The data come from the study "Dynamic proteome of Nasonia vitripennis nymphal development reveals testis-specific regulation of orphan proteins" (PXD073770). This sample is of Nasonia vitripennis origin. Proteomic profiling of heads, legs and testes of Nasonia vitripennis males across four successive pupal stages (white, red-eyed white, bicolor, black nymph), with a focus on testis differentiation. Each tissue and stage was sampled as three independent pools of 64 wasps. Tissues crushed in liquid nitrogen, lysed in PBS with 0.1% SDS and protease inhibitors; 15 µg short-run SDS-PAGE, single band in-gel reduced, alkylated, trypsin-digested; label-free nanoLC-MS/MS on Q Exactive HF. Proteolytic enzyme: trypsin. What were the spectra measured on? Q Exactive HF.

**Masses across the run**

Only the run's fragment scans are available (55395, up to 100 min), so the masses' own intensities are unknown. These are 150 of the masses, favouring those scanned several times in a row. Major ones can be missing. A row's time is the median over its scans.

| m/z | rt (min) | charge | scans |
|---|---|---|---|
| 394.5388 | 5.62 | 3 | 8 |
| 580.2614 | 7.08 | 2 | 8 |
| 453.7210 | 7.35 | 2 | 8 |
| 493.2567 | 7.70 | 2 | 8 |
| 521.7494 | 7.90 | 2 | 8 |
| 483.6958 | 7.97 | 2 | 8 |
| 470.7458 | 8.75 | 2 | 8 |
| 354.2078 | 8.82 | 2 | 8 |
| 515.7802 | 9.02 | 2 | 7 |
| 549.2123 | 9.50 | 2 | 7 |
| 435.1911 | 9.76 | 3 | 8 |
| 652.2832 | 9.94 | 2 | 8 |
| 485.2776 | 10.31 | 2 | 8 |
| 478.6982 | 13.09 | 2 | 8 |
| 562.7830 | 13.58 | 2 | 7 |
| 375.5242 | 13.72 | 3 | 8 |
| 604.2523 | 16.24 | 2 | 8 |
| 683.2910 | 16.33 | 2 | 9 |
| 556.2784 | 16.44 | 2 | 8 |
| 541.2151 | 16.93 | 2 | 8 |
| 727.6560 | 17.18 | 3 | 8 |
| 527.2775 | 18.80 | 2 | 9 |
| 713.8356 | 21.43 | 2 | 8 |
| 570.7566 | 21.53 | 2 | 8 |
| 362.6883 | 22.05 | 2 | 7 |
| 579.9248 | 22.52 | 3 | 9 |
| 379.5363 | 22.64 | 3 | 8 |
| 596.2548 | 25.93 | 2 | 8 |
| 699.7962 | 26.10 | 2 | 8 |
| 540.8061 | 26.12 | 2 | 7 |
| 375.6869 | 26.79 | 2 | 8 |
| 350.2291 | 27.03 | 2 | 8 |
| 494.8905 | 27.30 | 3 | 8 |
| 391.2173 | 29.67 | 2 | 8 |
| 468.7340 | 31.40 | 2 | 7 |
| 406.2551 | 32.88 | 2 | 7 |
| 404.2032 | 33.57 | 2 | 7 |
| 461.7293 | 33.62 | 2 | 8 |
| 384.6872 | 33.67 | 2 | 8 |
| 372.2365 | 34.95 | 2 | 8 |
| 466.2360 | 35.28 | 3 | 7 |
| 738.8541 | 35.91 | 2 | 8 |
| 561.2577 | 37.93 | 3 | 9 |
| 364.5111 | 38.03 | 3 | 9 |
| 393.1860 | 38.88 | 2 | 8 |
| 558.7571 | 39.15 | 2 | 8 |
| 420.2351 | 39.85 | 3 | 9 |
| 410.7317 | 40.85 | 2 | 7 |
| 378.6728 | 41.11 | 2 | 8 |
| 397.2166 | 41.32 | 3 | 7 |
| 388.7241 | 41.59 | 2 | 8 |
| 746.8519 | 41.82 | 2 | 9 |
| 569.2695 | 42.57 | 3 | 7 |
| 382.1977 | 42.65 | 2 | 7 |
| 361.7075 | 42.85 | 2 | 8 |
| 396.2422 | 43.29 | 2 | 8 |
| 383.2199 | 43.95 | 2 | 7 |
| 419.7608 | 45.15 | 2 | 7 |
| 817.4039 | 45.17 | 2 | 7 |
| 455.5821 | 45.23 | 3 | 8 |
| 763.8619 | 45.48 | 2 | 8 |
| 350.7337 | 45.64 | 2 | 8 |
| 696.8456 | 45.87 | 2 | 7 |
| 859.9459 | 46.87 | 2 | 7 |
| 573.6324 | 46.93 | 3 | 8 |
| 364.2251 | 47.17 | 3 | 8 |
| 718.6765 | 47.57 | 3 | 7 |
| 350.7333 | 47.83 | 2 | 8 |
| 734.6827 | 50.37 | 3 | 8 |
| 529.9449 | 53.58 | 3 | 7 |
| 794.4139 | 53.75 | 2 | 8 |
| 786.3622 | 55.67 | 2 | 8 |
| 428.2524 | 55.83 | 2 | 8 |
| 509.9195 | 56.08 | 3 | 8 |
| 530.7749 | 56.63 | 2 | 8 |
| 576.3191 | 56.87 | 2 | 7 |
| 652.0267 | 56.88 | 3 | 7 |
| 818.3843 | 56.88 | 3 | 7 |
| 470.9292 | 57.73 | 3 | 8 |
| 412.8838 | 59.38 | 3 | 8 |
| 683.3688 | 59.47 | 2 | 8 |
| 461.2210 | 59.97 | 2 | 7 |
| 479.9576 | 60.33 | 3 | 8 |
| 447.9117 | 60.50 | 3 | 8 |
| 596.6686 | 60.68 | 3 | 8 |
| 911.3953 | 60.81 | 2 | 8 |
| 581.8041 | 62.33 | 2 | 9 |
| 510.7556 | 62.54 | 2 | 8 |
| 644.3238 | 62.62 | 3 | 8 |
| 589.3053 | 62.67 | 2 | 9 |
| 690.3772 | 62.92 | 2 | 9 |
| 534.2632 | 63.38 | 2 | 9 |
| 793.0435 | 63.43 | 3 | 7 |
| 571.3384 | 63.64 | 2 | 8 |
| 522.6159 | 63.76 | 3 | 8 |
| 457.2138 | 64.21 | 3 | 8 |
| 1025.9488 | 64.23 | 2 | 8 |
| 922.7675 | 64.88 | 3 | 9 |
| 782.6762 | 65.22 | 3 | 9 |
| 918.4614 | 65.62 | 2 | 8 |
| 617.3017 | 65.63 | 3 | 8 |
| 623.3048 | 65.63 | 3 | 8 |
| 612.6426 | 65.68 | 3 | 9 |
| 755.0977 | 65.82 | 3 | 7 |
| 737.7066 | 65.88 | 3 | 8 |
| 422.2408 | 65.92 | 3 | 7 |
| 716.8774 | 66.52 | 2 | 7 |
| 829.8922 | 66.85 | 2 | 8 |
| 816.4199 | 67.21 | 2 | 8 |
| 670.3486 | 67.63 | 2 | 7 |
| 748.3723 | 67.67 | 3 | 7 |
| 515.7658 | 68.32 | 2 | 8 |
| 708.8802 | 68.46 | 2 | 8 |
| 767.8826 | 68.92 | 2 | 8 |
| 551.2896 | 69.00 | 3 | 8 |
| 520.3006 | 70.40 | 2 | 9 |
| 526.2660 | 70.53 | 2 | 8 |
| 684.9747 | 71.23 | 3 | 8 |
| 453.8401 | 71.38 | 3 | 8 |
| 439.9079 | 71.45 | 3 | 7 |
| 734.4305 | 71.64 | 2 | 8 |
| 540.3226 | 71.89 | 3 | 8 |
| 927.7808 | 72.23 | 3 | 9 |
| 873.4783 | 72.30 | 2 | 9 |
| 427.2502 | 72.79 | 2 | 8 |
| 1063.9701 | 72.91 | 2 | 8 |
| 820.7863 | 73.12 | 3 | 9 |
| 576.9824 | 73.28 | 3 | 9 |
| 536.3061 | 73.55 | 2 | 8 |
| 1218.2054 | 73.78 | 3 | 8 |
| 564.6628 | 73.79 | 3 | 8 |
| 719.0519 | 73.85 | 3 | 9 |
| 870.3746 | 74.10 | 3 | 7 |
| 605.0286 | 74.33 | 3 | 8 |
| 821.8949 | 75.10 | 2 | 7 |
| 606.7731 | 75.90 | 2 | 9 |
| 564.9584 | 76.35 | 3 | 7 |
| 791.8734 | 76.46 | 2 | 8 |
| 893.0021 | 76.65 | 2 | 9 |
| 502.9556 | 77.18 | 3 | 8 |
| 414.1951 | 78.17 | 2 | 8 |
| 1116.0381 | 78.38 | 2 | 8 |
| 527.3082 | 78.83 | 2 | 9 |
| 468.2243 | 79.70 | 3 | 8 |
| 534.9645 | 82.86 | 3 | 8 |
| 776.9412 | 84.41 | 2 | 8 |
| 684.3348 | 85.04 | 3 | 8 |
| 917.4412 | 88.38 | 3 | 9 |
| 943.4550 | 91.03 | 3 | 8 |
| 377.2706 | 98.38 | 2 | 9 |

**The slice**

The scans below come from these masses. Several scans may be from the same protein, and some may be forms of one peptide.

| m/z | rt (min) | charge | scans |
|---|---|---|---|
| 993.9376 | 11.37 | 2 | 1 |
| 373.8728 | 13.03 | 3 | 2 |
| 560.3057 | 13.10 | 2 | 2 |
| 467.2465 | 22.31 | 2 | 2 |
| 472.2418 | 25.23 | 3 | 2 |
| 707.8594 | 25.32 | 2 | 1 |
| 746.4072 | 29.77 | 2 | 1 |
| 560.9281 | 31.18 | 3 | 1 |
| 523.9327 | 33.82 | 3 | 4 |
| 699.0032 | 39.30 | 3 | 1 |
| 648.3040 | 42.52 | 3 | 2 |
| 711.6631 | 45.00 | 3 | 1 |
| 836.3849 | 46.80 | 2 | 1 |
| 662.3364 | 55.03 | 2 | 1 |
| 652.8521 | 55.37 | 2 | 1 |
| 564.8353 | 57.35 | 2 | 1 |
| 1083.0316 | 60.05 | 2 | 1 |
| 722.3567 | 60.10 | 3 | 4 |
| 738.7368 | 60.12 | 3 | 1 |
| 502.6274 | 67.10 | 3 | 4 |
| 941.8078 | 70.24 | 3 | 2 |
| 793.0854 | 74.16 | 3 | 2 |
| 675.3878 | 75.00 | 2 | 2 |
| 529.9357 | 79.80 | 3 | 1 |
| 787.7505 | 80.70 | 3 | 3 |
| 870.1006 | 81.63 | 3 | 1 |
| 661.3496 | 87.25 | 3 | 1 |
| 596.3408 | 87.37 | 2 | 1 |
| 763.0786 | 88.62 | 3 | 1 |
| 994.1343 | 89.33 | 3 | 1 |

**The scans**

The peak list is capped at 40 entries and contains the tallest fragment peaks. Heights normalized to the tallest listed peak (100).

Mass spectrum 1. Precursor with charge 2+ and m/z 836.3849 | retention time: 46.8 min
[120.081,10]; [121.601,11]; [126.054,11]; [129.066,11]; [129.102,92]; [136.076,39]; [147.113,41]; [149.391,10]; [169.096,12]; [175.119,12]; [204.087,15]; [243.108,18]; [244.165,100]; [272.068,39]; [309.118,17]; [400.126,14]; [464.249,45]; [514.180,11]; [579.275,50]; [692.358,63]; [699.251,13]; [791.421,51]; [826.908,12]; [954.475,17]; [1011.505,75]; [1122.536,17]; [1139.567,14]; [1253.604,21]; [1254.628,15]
Peak annotations: 147.113 is y1 +K; 244.165 is y2 +P; 464.249 is y4 +GY; 579.275 is y5 +D; 692.358 is y6 +I; 791.421 is y7 +V; 954.475 is y8 +Y; 1011.505 is y9 +G; 1139.567 is y10 +Q; 1253.604 is y11 +N; 129.102 is y1-H2O; 1122.536 is y10-NH3; 272.068 is b2-H2O; 400.126 is b3-H2O; 514.180 is b4-H2O; 699.251 is b6-H2O; 243.108 is int QN; 136.076 is imm. Y
Likeliest peptide: EC(+57.02)QNQGYVIDGYPK isolated at M+1 [firm, 99%]

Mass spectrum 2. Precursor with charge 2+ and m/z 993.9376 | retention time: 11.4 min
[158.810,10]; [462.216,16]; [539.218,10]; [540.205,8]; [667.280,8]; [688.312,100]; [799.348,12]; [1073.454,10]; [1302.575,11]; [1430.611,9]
Peak annotations: 462.216 is y4; 688.312 is y6 +PE; 1073.454 is y9 +EQQ; 1302.575 is y11 +TQ; 1430.611 is y12 +Q; 799.348 is y7-NH3; 539.218 is b5-H2O; 540.205 is b5-NH3; 667.280 is b6-H2O
Likeliest peptide: EGNQQQTQEQQPEGEEK [good, 90%]

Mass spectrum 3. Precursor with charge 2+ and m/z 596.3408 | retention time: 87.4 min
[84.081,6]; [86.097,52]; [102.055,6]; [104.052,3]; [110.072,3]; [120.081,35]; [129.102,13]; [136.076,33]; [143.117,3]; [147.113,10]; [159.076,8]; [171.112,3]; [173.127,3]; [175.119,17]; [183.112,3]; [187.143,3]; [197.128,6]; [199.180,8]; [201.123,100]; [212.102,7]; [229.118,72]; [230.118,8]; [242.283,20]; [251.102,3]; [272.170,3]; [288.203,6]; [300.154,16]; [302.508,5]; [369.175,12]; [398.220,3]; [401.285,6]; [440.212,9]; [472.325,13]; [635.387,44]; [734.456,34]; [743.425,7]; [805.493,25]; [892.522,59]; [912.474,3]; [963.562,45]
Peak annotations: 175.119 is y1 +R; 288.203 is y2 +I; 401.285 is y3 +I; 472.325 is y4 +A; 635.387 is y5 +Y; 734.456 is y6 +V; 805.493 is y7 +A; 892.522 is y8 +S; 963.562 is y9 +A; 229.118 is b2 +DL; 300.154 is b3 +A; 369.175 is b4-H2O; 440.212 is b5-H2O; 201.123 is a2; 143.117 is int AV-CO; 159.076 is int AS; 171.112 is int AV; 86.097 is imm. L/I; 136.076 is imm. Y
Likeliest peptide: DLASAVYAIIR [firm, 99%]

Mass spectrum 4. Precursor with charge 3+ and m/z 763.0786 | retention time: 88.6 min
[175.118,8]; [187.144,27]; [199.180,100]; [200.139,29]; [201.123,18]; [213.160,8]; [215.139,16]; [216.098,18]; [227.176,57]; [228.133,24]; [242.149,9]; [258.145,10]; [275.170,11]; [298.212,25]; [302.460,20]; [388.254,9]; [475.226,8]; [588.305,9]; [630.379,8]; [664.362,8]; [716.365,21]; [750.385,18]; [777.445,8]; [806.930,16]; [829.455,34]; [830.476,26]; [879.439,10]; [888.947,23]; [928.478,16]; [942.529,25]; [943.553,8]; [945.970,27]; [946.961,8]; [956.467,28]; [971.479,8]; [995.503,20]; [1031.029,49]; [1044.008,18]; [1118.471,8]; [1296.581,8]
Peak annotations: 275.170 is y2 +QK; 388.254 is y3 +I; 630.379 is y5 +LE; 750.385 is y14++; 806.930 is y15++ +L; 945.970 is y17++ +YD; 995.503 is y18++ +V; 1031.029 is y19++ +A; 227.176 is b2 +II; 298.212 is b3 +A; 258.145 is y2-NH3; 199.180 is a2; 201.123 is int IS; 216.098 is int GGT; 228.133 is int LGG; 242.149 is int IQ
Likeliest peptide: IIAVYDLGGGTFDISILEIQK with a sodium ion in place of a proton (+21.982 Da) (unlocalised) [tentative, 40%]

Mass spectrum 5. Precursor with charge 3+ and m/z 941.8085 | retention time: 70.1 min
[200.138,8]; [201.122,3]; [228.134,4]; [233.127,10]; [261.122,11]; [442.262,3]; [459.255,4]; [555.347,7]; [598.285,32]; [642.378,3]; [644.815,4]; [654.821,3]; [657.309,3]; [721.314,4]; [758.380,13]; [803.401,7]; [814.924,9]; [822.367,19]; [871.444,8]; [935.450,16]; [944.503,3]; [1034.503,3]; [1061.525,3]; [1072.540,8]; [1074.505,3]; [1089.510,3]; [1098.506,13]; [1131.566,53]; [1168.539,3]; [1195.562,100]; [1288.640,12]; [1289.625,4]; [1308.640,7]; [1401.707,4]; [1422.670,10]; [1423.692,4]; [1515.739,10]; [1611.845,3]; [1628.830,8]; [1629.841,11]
Peak annotations: 459.255 is y5; 721.314 is y7 +M(+15.99)D; 822.367 is y8 +T; 935.450 is y9 +L; 1098.506 is y10 +Y; 1195.562 is y11 +P; 598.285 is y11++; 1308.640 is y12 +L; 654.821 is y12++; 1422.670 is y13 +N; 200.138 is b2 +AK; 442.262 is b4 +IE; 555.347 is b5 +L; 642.378 is b6 +S; 944.503 is b9 +SSQ; 1072.540 is b10 +Q; 1288.640 is b12 +TD; 644.815 is b12++; 1401.707 is b13 +I; 1515.739 is b14 +N; 758.380 is b14++; 1628.830 is b15 +L; 814.924 is b15++; 871.444 is y9-CH4SO; 1034.503 is y10-CH4SO; 1131.566 is y11-CH4SO; 1611.845 is b15-NH3; 201.122 is int LS; 228.134 is int IN; 233.127 is int PY-CO; 261.122 is int PY; 1629.841 is b15 isotope
Likeliest peptide: AKIELSSSQQTDINLPYLTM(+15.99)DASGPK [firm, 99%]

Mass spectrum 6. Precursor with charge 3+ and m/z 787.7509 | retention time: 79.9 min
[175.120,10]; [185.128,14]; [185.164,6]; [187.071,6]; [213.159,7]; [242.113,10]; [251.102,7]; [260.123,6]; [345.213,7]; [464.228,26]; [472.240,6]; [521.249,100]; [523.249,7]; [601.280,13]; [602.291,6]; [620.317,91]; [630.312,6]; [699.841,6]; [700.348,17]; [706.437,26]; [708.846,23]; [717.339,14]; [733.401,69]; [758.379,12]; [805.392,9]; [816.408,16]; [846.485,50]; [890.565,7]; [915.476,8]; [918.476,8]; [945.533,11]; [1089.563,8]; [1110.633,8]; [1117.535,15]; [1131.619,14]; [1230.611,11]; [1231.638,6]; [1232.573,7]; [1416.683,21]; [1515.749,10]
Peak annotations: 175.120 is y1 +R; 464.228 is y4 +GMT; 521.249 is y5 +G; 620.317 is y6 +V; 733.401 is y7 +L; 846.485 is y8 +L; 1131.619 is y11 +GEV; 185.128 is b2 +AL; 472.240 is b5 +TDA; 601.280 is b6 +E; 700.348 is b7 +V; 915.476 is b9 +SK; 1117.535 is b11 +SD; 1230.611 is b12 +I; 1416.683 is b14 +GE; 708.846 is b14++; 1515.749 is b15 +V; 758.379 is b15++; 699.841 is b14-H2O++; 185.164 is int VL-CO; 187.071 is int DA; 213.159 is int VL
Likeliest peptide: ALTDAEVSKSDIGEVLLVGGMTR [firm, 99%]

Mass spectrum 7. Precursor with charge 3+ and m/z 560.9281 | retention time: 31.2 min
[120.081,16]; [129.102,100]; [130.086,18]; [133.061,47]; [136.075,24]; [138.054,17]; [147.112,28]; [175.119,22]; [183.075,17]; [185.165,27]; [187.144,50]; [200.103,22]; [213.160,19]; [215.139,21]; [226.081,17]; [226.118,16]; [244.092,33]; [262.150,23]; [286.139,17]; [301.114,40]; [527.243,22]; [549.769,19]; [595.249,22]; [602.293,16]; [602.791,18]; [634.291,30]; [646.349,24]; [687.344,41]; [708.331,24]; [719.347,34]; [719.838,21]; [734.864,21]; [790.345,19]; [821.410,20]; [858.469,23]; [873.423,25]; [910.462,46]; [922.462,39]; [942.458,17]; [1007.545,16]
Peak annotations: 175.119 is y1 +R; 527.243 is y9++; 634.291 is y11++ +DV; 719.347 is y13++ +GI; 244.092 is b2 +DQ; 301.114 is b3 +G; 942.458 is b9; 790.345 is y7-CH4SO; 602.293 is y11-CH4SO++; 687.344 is y13-CH4SO++; 226.081 is b2-H2O; 286.139 is int GID; 602.791 is y11-CH4SO++ isotope
Likeliest peptide: DQGIDVAKDAM(+15.99)AM(+15.99)QR [good, 90%]

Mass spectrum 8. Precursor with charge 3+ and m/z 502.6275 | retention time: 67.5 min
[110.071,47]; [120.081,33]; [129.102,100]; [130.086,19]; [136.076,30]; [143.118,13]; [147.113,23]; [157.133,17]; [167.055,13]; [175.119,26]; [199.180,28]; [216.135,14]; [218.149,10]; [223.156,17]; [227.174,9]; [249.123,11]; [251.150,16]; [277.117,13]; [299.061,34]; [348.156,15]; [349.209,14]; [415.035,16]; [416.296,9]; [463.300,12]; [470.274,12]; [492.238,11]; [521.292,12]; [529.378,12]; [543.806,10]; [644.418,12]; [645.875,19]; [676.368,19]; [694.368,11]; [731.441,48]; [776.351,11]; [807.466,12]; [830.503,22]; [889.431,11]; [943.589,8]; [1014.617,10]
Peak annotations: 175.119 is y1 +R; 416.296 is y3 +IK; 529.378 is y4 +L; 644.418 is y5 +D; 731.441 is y6 +S; 830.503 is y7 +V; 943.589 is y8 +L; 1014.617 is y9 +A; 645.875 is y11++ +FE; 216.135 is b2 +SK; 492.238 is b4 +FE; 676.368 is b6 +AL; 463.300 is y8-H2O++; 348.156 is int FEA; 120.081 is imm. F
Likeliest peptide: SKFEALVSDLIKR [firm, 99%]

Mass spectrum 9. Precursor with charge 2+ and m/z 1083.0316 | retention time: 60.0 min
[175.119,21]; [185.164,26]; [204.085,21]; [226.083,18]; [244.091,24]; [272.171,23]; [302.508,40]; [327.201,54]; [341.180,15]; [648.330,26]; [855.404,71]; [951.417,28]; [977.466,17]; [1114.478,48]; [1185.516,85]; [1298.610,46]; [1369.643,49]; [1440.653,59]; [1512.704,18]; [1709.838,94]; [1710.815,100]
Peak annotations: 175.119 is y1 +R; 648.330 is y5; 951.417 is y8 +GMD; 1114.478 is y9 +Y; 1185.516 is y10 +A; 1298.610 is y11 +L; 1369.643 is y12 +A; 1440.653 is y13 +A; 1709.838 is y16 +PTA; 855.404 is y16++; 327.201 is b3 +VIN; 185.164 is a2; 226.083 is int NE-H2O; 244.091 is int NE; 341.180 is int PTAA
Likeliest peptide: VINEPTAAALAYGMDKTEDR [firm, 99%]

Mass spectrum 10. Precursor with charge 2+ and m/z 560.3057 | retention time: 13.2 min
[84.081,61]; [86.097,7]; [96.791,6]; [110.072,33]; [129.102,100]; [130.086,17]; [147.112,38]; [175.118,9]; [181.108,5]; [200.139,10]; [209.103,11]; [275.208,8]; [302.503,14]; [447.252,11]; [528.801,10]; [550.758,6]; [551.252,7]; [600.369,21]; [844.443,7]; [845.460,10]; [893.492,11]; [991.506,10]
Peak annotations: 147.112 is y1 +K; 275.208 is y2 +K; 600.369 is y5 +PEV; 844.443 is y7 +ED; 991.506 is y8 +F; 129.102 is y1-H2O; 130.086 is y1-NH3; 84.081 is imm. K-NH3
Likeliest peptide: KFEDPEVKK [firm, 99%]

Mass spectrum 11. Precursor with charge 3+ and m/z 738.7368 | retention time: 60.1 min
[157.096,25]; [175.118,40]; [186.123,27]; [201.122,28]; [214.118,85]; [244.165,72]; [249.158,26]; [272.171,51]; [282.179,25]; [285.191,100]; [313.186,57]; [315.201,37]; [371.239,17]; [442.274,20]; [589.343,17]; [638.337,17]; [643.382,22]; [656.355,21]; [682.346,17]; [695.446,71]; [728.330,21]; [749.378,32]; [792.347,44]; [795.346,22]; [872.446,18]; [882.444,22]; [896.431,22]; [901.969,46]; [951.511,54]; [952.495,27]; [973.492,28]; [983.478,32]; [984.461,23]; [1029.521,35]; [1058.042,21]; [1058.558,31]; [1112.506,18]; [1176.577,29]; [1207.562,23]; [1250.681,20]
Peak annotations: 244.165 is y2 +PK; 315.201 is y3 +A; 695.446 is y7; 901.969 is y19++; 951.511 is y20++ +V; 157.096 is b2 +VG; 214.118 is b3 +G; 313.186 is b4 +V; 186.123 is a3; 285.191 is a4; 282.179 is int PIA
Likeliest peptide: VGGVVSDVNHGVGGDGIPIAVAPK [good, 90%]

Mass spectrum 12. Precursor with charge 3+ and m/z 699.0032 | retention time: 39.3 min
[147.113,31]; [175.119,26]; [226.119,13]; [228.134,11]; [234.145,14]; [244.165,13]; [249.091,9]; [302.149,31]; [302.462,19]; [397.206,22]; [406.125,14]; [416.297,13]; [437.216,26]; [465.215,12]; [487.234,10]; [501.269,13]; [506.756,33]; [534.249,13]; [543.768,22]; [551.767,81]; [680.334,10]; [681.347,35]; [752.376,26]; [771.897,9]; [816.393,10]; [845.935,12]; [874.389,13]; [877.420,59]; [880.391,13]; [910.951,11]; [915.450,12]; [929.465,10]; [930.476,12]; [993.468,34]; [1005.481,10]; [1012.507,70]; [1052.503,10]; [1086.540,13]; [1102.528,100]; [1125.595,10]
Peak annotations: 175.119 is y1 +R; 416.297 is y3 +KL; 877.420 is y7; 1005.481 is y8 +Q; 1102.528 is y9 +P; 551.767 is y9++; 771.897 is y13++; 406.125 is b3 +M(+15.99)EE; 880.391 is b7; 993.468 is b8 +L; 816.393 is b7-CH4SO; 929.465 is b8-CH4SO; 249.091 is a2; 226.119 is int PQ; 930.476 is b8-CH4SO isotope
Likeliest peptide: M(+15.99)EEFKAQLPQGEC(+57.02)DKLR [firm, 99%]

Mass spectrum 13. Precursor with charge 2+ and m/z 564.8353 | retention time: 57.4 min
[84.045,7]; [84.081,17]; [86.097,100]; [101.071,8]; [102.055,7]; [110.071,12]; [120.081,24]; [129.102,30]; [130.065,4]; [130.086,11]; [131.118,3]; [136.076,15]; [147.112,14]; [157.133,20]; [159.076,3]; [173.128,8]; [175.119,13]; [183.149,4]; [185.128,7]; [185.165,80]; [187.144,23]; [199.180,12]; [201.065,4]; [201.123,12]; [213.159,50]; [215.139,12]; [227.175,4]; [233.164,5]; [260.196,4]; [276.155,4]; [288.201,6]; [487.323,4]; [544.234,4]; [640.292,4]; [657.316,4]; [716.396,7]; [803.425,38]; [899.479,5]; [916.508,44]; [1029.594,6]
Peak annotations: 147.112 is y1 +K; 260.196 is y2 +L; 487.323 is y4 +NL; 716.396 is y6 +ND; 803.425 is y7 +S; 916.508 is y8 +L; 1029.594 is y9 +L; 213.159 is b2 +VL; 129.102 is y1-H2O; 130.086 is y1-NH3; 899.479 is y8-NH3; 185.165 is a2; 173.128 is int LS-CO; 199.180 is int LL-CO; 201.123 is int LS; 227.175 is int LL; 84.081 is imm. K-NH3; 86.097 is imm. L/I
Likeliest peptide: VLLSNDNLLK [firm, 99%]

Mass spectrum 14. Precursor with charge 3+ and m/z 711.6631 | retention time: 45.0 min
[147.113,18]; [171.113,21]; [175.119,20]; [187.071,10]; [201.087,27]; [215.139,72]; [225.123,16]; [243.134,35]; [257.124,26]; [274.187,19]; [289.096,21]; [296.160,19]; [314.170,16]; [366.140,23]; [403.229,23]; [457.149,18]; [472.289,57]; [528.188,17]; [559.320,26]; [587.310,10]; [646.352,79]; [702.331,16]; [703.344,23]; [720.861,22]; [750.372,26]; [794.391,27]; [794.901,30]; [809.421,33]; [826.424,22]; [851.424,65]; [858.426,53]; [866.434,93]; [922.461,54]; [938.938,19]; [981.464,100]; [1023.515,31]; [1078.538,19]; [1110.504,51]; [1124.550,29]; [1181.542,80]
Peak annotations: 147.113 is y1 +K; 1078.538 is y9; 720.861 is y12++ +AQY; 794.391 is y13++ +F; 858.426 is y15++ +GA; 187.071 is b2 +EG; 826.424 is y15-CH4SO++; 457.149 is b5-H2O; 528.188 is b6-H2O
Likeliest peptide: EGAC(+57.02)GAFAQYNKDQLM(+15.99)SVK [good, 90%]
Apparently also in the isolation window: ELAEDGYSGVEVR [z=2] - 175.119 is y1; 243.134 is b2; 274.187 is y2; 314.170 is b3; 403.229 is y3; 559.320 is y5; 646.352 is y6; 866.434 is y8; 981.464 is y9; 1110.504 is y10; 1181.542 is y11

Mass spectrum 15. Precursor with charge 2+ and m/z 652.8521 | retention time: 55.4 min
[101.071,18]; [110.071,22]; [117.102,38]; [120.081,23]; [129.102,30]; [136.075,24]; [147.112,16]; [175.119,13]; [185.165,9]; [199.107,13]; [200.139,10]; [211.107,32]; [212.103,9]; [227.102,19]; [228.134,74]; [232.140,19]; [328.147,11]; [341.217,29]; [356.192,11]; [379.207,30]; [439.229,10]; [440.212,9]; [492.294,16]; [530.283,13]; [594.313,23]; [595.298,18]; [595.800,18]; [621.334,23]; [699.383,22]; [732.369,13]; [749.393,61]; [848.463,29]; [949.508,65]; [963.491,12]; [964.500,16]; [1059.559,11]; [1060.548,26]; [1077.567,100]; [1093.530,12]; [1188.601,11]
Peak annotations: 175.119 is y1 +R; 232.140 is y2 +G; 379.207 is y3 +F; 492.294 is y4 +I; 621.334 is y5 +E; 749.393 is y6 +Q; 848.463 is y7 +V; 949.508 is y8 +T; 1077.567 is y9 +Q; 228.134 is b2 +VQ; 356.192 is b3 +Q; 732.369 is y6-NH3; 1059.559 is y9-H2O; 1060.548 is y9-NH3; 530.283 is y9-H2O++; 1188.601 is y10-NH3; 594.313 is y10-H2O++; 211.107 is b2-NH3; 439.229 is b4-H2O; 440.212 is b4-NH3; 200.139 is a2; 101.071 is imm. Q; 120.081 is imm. F
Likeliest peptide: VQQTVQEIFGR [firm, 99%]

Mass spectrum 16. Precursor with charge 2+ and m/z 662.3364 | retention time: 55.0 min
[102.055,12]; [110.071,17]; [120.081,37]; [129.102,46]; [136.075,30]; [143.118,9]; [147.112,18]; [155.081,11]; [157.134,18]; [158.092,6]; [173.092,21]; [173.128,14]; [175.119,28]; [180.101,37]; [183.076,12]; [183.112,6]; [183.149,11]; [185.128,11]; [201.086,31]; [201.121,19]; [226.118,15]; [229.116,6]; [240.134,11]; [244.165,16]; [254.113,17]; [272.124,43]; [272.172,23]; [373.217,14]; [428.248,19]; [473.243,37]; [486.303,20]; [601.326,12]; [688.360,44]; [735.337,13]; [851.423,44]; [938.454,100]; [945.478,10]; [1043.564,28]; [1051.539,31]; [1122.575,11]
Peak annotations: 175.119 is y1 +R; 272.172 is y2 +P; 373.217 is y3 +T; 486.303 is y4 +L; 601.326 is y5 +D; 688.360 is y6 +S; 851.423 is y7 +Y; 938.454 is y8 +S; 1051.539 is y9 +L; 1122.575 is y10 +A; 201.086 is b2 +EA; 272.124 is b3 +A; 158.092 is y1-NH3; 183.076 is b2-H2O; 254.113 is b3-H2O; 102.055 is a1; 173.092 is a2; 157.134 is int AL-CO; 173.128 is int LS-CO; 183.112 is int LS-H2O; 185.128 is int AL; 201.121 is int LS; 229.116 is int DL; 136.075 is imm. Y
Likeliest peptide: EAALSYSDLTPR isolated at M+1 [firm, 99%]

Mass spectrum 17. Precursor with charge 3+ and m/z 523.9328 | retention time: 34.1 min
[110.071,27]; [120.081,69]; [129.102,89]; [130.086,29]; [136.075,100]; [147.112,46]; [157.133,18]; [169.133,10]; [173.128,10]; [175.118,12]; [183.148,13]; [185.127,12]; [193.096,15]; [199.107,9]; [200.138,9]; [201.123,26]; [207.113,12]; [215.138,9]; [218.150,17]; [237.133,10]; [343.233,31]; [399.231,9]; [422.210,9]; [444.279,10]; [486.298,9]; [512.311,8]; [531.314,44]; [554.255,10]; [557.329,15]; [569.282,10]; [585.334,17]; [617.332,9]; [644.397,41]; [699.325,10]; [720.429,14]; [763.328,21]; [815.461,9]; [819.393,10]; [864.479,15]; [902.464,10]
Peak annotations: 147.112 is y1 +K; 343.233 is y3 +PV; 444.279 is y4 +T; 531.314 is y5 +S; 644.397 is y6 +L; 864.479 is y8 +GY; 763.328 is b7; 129.102 is y1-H2O; 130.086 is y1-NH3; 699.325 is b7-CH4SO; 136.075 is imm. Y
Likeliest peptide: M(+15.99)KETAEGYLSTPVK [firm, 99%]

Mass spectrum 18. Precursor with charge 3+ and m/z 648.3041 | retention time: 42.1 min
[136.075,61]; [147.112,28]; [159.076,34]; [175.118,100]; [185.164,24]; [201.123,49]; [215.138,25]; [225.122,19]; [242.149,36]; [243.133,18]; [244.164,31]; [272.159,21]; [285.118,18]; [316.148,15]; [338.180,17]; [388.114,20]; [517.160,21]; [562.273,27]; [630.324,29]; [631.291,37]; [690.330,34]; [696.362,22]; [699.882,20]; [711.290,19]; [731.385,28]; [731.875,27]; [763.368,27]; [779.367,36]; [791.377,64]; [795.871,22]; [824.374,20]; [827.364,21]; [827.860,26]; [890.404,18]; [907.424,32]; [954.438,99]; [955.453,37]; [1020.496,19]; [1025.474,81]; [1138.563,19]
Peak annotations: 175.118 is y1 +R; 338.180 is y2 +Y; 562.273 is y4 +SH; 690.330 is y5 +Q; 791.377 is y6 +T; 954.438 is y7 +Y; 1025.474 is y8 +A; 1138.563 is y9 +I; 159.076 is b2 +SA; 272.159 is b3 +L; 827.364 is y13-H2O++; 827.860 is y13-NH3++; 244.164 is a3; 242.149 is int LQ; 136.075 is imm. Y
Likeliest peptide: SALQEEM(+15.99)IAYTQSHYR [firm, 99%]

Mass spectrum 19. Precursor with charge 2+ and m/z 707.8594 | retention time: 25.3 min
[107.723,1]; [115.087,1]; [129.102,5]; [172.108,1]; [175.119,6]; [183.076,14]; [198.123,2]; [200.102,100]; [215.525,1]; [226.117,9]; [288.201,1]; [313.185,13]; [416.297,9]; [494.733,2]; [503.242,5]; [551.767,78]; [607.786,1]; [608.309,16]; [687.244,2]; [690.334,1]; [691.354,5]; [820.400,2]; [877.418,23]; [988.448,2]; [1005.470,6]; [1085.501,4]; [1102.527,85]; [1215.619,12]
Against scan 12, the neutral mass is about 680.28 Da lighter. The peaks in common include that scan's y1, y3, y7, y8, y9 and y9++. Moved by the same mass: that scan's b7 to 200.102 (b2 here), b8 to 313.185 (b3 here).
Peak annotations: 175.119 is y1 +R; 288.201 is y2 +L; 416.297 is y3 +K; 691.354 is y5 +C(+57.02)D; 820.400 is y6 +E; 877.418 is y7 +G; 1005.470 is y8 +Q; 503.242 is y8++; 1102.527 is y9 +P; 551.767 is y9++; 1215.619 is y10 +L; 608.309 is y10++; 200.102 is b2 +AQ; 313.185 is b3 +L; 988.448 is y8-NH3; 494.733 is y8-NH3++; 1085.501 is y9-NH3; 183.076 is b2-NH3; 172.108 is a2; 198.123 is int PQ-CO; 226.117 is int PQ
Likeliest peptide: AQLPQGEC(+57.02)DKLR [firm, 99%]

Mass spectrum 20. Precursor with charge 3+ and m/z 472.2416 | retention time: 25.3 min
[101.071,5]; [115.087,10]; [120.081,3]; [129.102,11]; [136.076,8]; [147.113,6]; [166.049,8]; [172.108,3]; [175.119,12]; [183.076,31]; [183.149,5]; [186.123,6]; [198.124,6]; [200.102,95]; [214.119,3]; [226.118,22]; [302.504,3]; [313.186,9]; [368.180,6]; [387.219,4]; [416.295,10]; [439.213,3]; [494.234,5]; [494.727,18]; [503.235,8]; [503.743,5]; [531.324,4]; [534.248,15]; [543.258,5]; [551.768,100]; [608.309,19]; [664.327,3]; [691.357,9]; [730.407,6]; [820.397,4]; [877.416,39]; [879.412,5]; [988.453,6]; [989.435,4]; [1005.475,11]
Same neutral mass as scan 19, at another charge and at about the same time. The peaks in common include scan 19's y1, y3, y5, y6, y7, y8, y9++ and y10++.
Peak annotations: 175.119 is y1 +R; 416.295 is y3 +KL; 531.324 is y4 +D; 691.357 is y5 +C(+57.02); 820.397 is y6 +E; 877.416 is y7 +G; 439.213 is y7++; 1005.475 is y8 +Q; 551.768 is y9++ +P; 368.180 is y9+++; 608.309 is y10++ +L; 200.102 is b2 +AQ; 313.186 is b3 +L; 988.453 is y8-NH3; 494.234 is y8-H2O++; 494.727 is y8-NH3++; 543.258 is y9-NH3++; 183.076 is b2-NH3; 172.108 is a2; 198.124 is int PQ-CO; 226.118 is int PQ; 101.071 is imm. Q
Likeliest peptide: AQLPQGEC(+57.02)DKLR [firm, 99%]

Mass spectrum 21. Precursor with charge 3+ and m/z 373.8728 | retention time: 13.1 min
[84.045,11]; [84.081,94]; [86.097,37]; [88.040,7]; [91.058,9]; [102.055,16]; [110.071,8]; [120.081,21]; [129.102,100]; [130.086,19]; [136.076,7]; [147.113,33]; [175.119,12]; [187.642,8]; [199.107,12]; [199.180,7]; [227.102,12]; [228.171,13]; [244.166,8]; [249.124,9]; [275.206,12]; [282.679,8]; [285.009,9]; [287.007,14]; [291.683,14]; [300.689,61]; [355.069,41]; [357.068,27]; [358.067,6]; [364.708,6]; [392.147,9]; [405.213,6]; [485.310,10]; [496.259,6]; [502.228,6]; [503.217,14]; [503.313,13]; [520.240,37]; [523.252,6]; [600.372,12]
Same neutral mass as scan 10, at another charge and at about the same time. The peaks in common include scan 10's y1, y2 and y5.
Peak annotations: 147.113 is y1 +K; 275.206 is y2 +K; 187.642 is y3++ +V; 503.313 is y4 +E; 600.372 is y5 +P; 300.689 is y5++; 496.259 is y8++ +FED; 405.213 is b3 +KFE; 520.240 is b4 +D; 129.102 is y1-H2O; 130.086 is y1-NH3; 485.310 is y4-H2O; 291.683 is y5-H2O++; 502.228 is b4-H2O; 503.217 is b4-NH3; 392.147 is int FED; 84.045 is imm. E-H2O; 84.081 is imm. K-NH3; 88.040 is imm. D; 102.055 is imm. E; 120.081 is imm. F
Likeliest peptide: KFEDPEVKK [firm, 99%]

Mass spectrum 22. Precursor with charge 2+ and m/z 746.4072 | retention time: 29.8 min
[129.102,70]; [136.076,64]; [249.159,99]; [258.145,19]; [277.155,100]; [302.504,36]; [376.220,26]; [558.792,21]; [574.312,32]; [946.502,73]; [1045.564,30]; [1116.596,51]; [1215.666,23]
Peak annotations: 574.312 is y5; 946.502 is y8 +DKE; 1045.564 is y9 +V; 1215.666 is y11 +VA; 277.155 is b2 +YI; 376.220 is b3 +V; 1116.596 is b10; 558.792 is b10++; 129.102 is y1-H2O; 258.145 is y2-NH3; 249.159 is a2; 136.076 is imm. Y
Likeliest peptide: YIVAVDKEPTTQK [firm, 99%]

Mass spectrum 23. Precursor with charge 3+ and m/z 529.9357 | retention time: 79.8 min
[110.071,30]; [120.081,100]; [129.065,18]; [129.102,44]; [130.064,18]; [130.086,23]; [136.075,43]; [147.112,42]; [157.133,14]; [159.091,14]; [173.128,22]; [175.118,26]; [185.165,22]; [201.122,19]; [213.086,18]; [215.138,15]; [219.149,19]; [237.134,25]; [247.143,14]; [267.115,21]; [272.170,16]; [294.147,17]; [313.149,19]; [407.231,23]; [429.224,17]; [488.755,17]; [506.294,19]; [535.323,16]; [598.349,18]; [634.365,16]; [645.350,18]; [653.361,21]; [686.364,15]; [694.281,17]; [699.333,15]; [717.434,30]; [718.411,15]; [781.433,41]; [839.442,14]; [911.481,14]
Peak annotations: 147.112 is y1 +K; 294.147 is y2 +M(+15.99); 407.231 is y3 +L; 506.294 is y4 +V; 653.361 is y5 +F; 781.433 is y7 +GA; 694.281 is b6; 129.102 is y1-H2O; 130.086 is y1-NH3; 267.115 is a2; 313.149 is int PSQ; 120.081 is imm. F; 136.075 is imm. Y
Likeliest peptide: MYSPSQIGAFVLM(+15.99)K [firm, 99%]

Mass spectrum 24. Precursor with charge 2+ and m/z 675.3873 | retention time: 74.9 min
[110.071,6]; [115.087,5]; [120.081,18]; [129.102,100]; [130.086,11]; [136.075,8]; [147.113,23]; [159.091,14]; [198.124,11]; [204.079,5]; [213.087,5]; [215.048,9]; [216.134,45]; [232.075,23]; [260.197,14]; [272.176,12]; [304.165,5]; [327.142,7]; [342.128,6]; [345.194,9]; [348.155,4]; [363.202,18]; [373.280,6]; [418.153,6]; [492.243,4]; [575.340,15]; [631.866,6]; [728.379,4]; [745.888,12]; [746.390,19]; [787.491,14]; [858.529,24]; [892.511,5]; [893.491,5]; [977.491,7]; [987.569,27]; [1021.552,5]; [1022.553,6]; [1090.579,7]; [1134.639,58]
Against scan 8, the neutral mass is about 156.10 Da lighter. Recurring here: that scan's b2 and b4. Moved by the same mass: that scan's y3 to 260.197 (y2 here), y4 to 373.280 (y3 here), y6 to 575.340 (y5 here), y8 to 787.491 (y7 here), y9 to 858.529 (y8 here).
Peak annotations: 147.113 is y1 +K; 260.197 is y2 +I; 373.280 is y3 +L; 575.340 is y5 +SD; 787.491 is y7 +LV; 858.529 is y8 +A; 987.569 is y9 +E; 1134.639 is y10 +F; 631.866 is y11++ +K; 216.134 is b2 +SK; 363.202 is b3 +F; 492.243 is b4 +E; 977.491 is b9; 1090.579 is b10 +L; 129.102 is y1-H2O; 130.086 is y1-NH3; 198.124 is b2-H2O; 345.194 is b3-H2O; 348.155 is int FEA; 120.081 is imm. F
Likeliest peptide: SKFEALVSDLIK [firm, 99%]

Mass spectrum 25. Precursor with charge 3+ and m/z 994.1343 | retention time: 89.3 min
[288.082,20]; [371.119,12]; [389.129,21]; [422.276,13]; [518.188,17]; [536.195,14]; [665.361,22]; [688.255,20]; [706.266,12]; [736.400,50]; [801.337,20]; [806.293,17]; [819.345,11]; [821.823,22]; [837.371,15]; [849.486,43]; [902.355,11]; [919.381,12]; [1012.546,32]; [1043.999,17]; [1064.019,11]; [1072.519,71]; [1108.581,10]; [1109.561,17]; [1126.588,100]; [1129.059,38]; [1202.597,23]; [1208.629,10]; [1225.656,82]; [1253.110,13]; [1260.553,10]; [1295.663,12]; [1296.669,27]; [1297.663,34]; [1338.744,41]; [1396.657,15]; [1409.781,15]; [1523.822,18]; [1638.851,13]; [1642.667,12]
Peak annotations: 422.276 is y3 +FKK; 665.361 is y5 +NE; 736.400 is y6 +A; 849.486 is y7 +L; 1012.546 is y8 +Y; 1126.588 is y9 +N; 1225.656 is y10 +V; 1338.744 is y11 +L; 1409.781 is y12 +A; 1523.822 is y13 +N; 1638.851 is y14 +D; 1043.999 is y18++; 1072.519 is y19++ +G; 1129.059 is y20++ +L; 1202.597 is y21++ +F; 1253.110 is y22++ +T; 1396.657 is y25++ +N(+0.98)GD; 837.371 is b8; 1108.581 is y9-H2O; 1109.561 is y9-NH3; 1208.629 is y10-NH3; 706.266 is b7-H2O; 819.345 is b8-H2O; 288.082 is int N(+0.98)GD; 389.129 is int TN(+0.98)GD
Likeliest peptide: STN(+0.98)GDTFLGGEDFDNALVNYLANEFKK [good, 95%]

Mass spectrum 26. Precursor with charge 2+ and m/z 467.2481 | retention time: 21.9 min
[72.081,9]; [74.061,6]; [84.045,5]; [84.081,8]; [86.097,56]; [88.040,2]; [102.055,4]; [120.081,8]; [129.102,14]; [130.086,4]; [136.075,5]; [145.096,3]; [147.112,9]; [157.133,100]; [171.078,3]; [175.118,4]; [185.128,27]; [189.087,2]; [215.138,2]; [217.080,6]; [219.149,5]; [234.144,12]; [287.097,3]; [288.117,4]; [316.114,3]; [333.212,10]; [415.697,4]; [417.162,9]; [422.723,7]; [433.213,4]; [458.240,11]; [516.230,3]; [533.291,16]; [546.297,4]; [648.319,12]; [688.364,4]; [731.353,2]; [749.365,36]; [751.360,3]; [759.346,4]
Peak annotations: 147.112 is y1 +K; 234.144 is y2 +S; 333.212 is y3 +V; 533.291 is y5 +AE; 648.319 is y6 +D; 749.365 is y7 +T; 185.128 is b2 +AL; 129.102 is y1-H2O; 130.086 is y1-NH3; 731.353 is y7-H2O; 422.723 is y8-H2O++; 157.133 is a2; 458.240 is precursor-H2O++; 189.087 is int TD-CO; 215.138 is int LT; 217.080 is int TD; 288.117 is int TDA; 316.114 is int DAE; 417.162 is int TDAE; 72.081 is imm. V; 74.061 is imm. T; 84.045 is imm. E-H2O; 84.081 is imm. K-NH3; 86.097 is imm. L/I; 88.040 is imm. D; 102.055 is imm. E
Likeliest peptide: ALTDAEVSK [firm, 99%]

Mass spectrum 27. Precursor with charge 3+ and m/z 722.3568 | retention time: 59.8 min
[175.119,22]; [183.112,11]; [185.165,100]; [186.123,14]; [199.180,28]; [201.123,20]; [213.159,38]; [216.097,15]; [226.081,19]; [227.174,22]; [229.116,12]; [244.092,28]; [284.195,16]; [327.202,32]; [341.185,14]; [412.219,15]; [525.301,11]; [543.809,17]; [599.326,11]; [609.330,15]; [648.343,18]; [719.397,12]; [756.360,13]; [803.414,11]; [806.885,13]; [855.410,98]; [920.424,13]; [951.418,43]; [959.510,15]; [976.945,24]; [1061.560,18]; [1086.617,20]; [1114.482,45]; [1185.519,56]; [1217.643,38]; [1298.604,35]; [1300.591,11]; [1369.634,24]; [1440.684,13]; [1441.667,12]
Same neutral mass as scan 9, in a different charge state and at about the same time. Shared peaks include that scan's y1, y8, y9, y10, y11, y12, y13 and y16++.
Peak annotations: 175.119 is y1 +R; 951.418 is y8; 1114.482 is y9 +Y; 1185.519 is y10 +A; 1298.604 is y11 +L; 1369.634 is y12 +A; 1440.684 is y13 +A; 756.360 is y14++ +A; 806.885 is y15++ +T; 855.410 is y16++ +P; 976.945 is y18++ +NE; 213.159 is b2 +VI; 327.202 is b3 +N; 185.165 is a2; 216.097 is int NE-CO; 226.081 is int NE-H2O; 244.092 is int NE; 412.219 is int PTAAA; 525.301 is int PTAAAL
Likeliest peptide: VINEPTAAALAYGMDKTEDR [firm, 99%]

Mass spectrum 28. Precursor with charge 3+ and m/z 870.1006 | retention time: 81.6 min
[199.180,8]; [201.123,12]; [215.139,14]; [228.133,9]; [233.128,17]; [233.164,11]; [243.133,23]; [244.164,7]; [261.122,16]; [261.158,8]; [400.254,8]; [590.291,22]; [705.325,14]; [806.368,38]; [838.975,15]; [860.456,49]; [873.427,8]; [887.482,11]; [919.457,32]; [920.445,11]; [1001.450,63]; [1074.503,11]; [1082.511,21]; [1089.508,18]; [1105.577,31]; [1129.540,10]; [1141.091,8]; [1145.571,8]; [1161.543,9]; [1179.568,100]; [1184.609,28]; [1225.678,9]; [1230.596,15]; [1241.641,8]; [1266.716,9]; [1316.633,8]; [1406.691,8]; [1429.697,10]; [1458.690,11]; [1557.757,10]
Peak annotations: 244.164 is y2 +PK; 705.325 is y7; 806.368 is y8 +T; 919.457 is y9 +L; 1082.511 is y10 +Y; 1179.568 is y11 +P; 590.291 is y11++; 1406.691 is y13 +NL; 243.133 is b2 +IE; 873.427 is b8; 1089.508 is b10 +TD; 1316.633 is b12 +IN; 1429.697 is b13 +L; 1161.543 is y11-H2O; 1074.503 is y20-H2O++; 215.139 is a2; 201.123 is int LS; 228.133 is int IN; 233.128 is int PY-CO; 261.122 is int PY
Likeliest peptide: IELSSSQQTDINLPYLTMDASGPK [good, 90%]

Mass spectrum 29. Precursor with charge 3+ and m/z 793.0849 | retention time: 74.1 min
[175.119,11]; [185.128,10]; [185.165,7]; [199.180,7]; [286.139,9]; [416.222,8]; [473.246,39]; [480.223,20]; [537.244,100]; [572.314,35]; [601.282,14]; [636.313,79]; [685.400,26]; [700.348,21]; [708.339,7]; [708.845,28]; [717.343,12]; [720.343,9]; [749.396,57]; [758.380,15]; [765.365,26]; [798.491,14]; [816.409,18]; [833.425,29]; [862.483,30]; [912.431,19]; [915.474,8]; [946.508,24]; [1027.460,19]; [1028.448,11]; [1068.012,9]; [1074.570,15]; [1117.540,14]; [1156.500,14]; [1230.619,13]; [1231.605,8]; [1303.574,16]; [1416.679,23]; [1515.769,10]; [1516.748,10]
Compared with scan 6, this peptide measures about 16.00 Da heavier. Recurring here: that scan's b7, b9, b11, b12, b14, b14++, b15++ and y1. Shifted by that mass: scan 6's y4 to 480.223, y5 to 537.244, y6 to 636.313, y7 to 749.396, y8 to 862.483.
Peak annotations: 175.119 is y1 +R; 480.223 is y4 +GM(+15.99)T; 537.244 is y5 +G; 636.313 is y6 +V; 749.396 is y7 +L; 862.483 is y8 +L; 185.128 is b2 +AL; 601.282 is b6; 700.348 is b7 +V; 915.474 is b9 +SK; 1117.540 is b11 +SD; 1230.619 is b12 +I; 1416.679 is b14 +GE; 708.845 is b14++; 758.380 is b15++ +V; 416.222 is y4-CH4SO; 473.246 is y5-CH4SO; 572.314 is y6-CH4SO; 685.400 is y7-CH4SO; 286.139 is int DIG
Likeliest peptide: ALTDAEVSKSDIGEVLLVGGM(+15.99)TR [firm, 99%]

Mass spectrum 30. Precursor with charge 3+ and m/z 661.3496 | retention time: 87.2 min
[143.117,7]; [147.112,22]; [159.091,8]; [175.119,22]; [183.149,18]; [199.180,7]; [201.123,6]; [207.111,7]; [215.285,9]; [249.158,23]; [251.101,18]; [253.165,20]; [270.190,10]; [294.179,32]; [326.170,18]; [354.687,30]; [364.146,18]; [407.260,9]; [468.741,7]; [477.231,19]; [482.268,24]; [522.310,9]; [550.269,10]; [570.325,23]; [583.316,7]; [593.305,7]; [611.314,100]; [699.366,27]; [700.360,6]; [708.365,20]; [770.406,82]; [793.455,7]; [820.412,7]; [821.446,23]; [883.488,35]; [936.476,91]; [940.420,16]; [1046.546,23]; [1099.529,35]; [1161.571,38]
Peak annotations: 147.112 is y1 +K; 294.179 is y2 +F; 407.260 is y3 +L; 570.325 is y4 +Y; 699.366 is y5 +E; 770.406 is y6 +A; 883.488 is y7 +L; 1046.546 is y8 +Y; 1161.571 is y9 +D; 270.190 is b2 +LR; 482.268 is b4 +PD; 611.314 is b5 +E; 708.365 is b6 +P; 354.687 is b6++; 821.446 is b7 +I; 936.476 is b8 +D; 468.741 is b8++; 1099.529 is b9 +Y; 550.269 is b9++; 253.165 is b2-NH3; 175.119 is b3-H2O++; 593.305 is b5-H2O; 583.316 is a5; 793.455 is a7; 326.170 is int PID; 364.146 is int AEY; 477.231 is int YLAE
Likeliest peptide: LRPDEPIDYLAEYLFK [firm, 99%]

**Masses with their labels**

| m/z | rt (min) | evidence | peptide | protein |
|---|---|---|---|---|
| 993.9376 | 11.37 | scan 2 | EGNQQQTQEQQPEGEEK | Heat shock 70 kDa protein cognate 5 (A0A7M7LL53) |
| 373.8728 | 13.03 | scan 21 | KFEDPEVKK | Heat shock 70 kDa protein cognate 5 (A0A7M7LL53) |
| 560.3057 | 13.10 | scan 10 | KFEDPEVKK | Heat shock 70 kDa protein cognate 5 (A0A7M7LL53) |
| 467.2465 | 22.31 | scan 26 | ALTDAEVSK | Heat shock 70 kDa protein cognate 5 (A0A7M7LL53) |
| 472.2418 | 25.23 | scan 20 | AQLPQGEC(+57.02)DKLR | Heat shock 70 kDa protein cognate 5 (A0A7M7LL53) |
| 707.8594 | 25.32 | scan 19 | AQLPQGEC(+57.02)DKLR | Heat shock 70 kDa protein cognate 5 (A0A7M7LL53) |
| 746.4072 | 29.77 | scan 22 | YIVAVDKEPTTQK | Adenylate kinase 7 (A0A7M7R521) |
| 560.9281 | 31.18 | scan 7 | DQGIDVAKDAM(+15.99)AM(+15.99)QR | Heat shock 70 kDa protein cognate 5 (A0A7M7LL53) |
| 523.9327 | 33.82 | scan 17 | M(+15.99)KETAEGYLSTPVK | Heat shock 70 kDa protein cognate 5 (A0A7M7LL53) |
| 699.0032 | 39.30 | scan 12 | M(+15.99)EEFKAQLPQGEC(+57.02)DKLR | Heat shock 70 kDa protein cognate 5 (A0A7M7LL53) |
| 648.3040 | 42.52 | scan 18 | SALQEEM(+15.99)IAYTQSHYR | F-actin-capping protein subunit alpha (A0A7M7G7P7) |
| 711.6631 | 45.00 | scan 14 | EGAC(+57.02)GAFAQYNKDQLM(+15.99)SVK | F-actin-capping protein subunit alpha (A0A7M7G7P7) |
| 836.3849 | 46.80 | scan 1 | EC(+57.02)QNQGYVIDGYPK isolated at M+1 | Adenylate kinase 7 (A0A7M7R521) |
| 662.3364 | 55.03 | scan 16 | EAALSYSDLTPR isolated at M+1 | Adenylate kinase 7 (A0A7M7R521) |
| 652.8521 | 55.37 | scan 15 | VQQTVQEIFGR | Heat shock 70 kDa protein cognate 5 (A0A7M7LL53) |
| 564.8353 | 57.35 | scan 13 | VLLSNDNLLK | F-actin-capping protein subunit alpha (A0A7M7G7P7) |
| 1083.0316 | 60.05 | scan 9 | VINEPTAAALAYGMDKTEDR | Heat shock 70 kDa protein cognate 5 (A0A7M7LL53) |
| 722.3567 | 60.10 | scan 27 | VINEPTAAALAYGMDKTEDR | Heat shock 70 kDa protein cognate 5 (A0A7M7LL53) |
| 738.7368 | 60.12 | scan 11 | VGGVVSDVNHGVGGDGIPIAVAPK | Adenylate kinase 7 (A0A7M7R521) |
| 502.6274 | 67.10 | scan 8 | SKFEALVSDLIKR | Heat shock 70 kDa protein cognate 5 (A0A7M7LL53) |
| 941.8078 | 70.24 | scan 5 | AKIELSSSQQTDINLPYLTM(+15.99)DASGPK | Heat shock 70 kDa protein cognate 5 (A0A7M7LL53) |
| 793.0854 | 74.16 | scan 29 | ALTDAEVSKSDIGEVLLVGGM(+15.99)TR | Heat shock 70 kDa protein cognate 5 (A0A7M7LL53) |
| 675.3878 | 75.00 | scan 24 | SKFEALVSDLIK | Heat shock 70 kDa protein cognate 5 (A0A7M7LL53) |
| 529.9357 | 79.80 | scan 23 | MYSPSQIGAFVLM(+15.99)K | Heat shock 70 kDa protein cognate 5 (A0A7M7LL53) |
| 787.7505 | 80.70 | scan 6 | ALTDAEVSKSDIGEVLLVGGMTR | Heat shock 70 kDa protein cognate 5 (A0A7M7LL53) |
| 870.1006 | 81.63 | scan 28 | IELSSSQQTDINLPYLTMDASGPK | Heat shock 70 kDa protein cognate 5 (A0A7M7LL53) |
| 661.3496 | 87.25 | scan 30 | LRPDEPIDYLAEYLFK | Adenylate kinase 7 (A0A7M7R521) |
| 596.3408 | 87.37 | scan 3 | DLASAVYAIIR | Adenylate kinase 7 (A0A7M7R521) |
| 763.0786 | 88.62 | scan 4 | IIAVYDLGGGTFDISILEIQK with a sodium ion in place of a proton (+21.982 Da) (unlocalised) (only a guess) | Heat shock 70 kDa protein cognate 5 (A0A7M7LL53), if the peptide is right |
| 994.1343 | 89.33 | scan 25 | STN(+0.98)GDTFLGGEDFDNALVNYLANEFKK | Heat shock 70 kDa protein cognate 5 (A0A7M7LL53) |

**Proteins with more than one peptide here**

- Scans 1, 3, 11, 16, 22 and 30: 6 peptides of Adenylate kinase 7 (A0A7M7R521). These scans cover residues 9-32, 314-324, 331-343, 365-376, 543-556 and 784-799 of its 901 residues.
- Scans 2, 5, 6, 7, 8, 9, 10, 12, 15, 17, 19, 20, 21, 23, 24, 25, 26, 27, 28 and 29: 16 peptides of Heat shock 70 kDa protein cognate 5 (A0A7M7LL53). These scans cover residues 131-139, 165-192, 224-243, 271-312, 320-345, 354-366, 374-396, 400-410, 601-617 and 665-681 of its 687 residues. Scan 4 may belong here too.
- Scans 13, 14 and 18: 3 peptides of F-actin-capping protein subunit alpha (100123517, A0A7M7G7P7). These scans cover residues 39-67 and 123-138 of its 289 residues.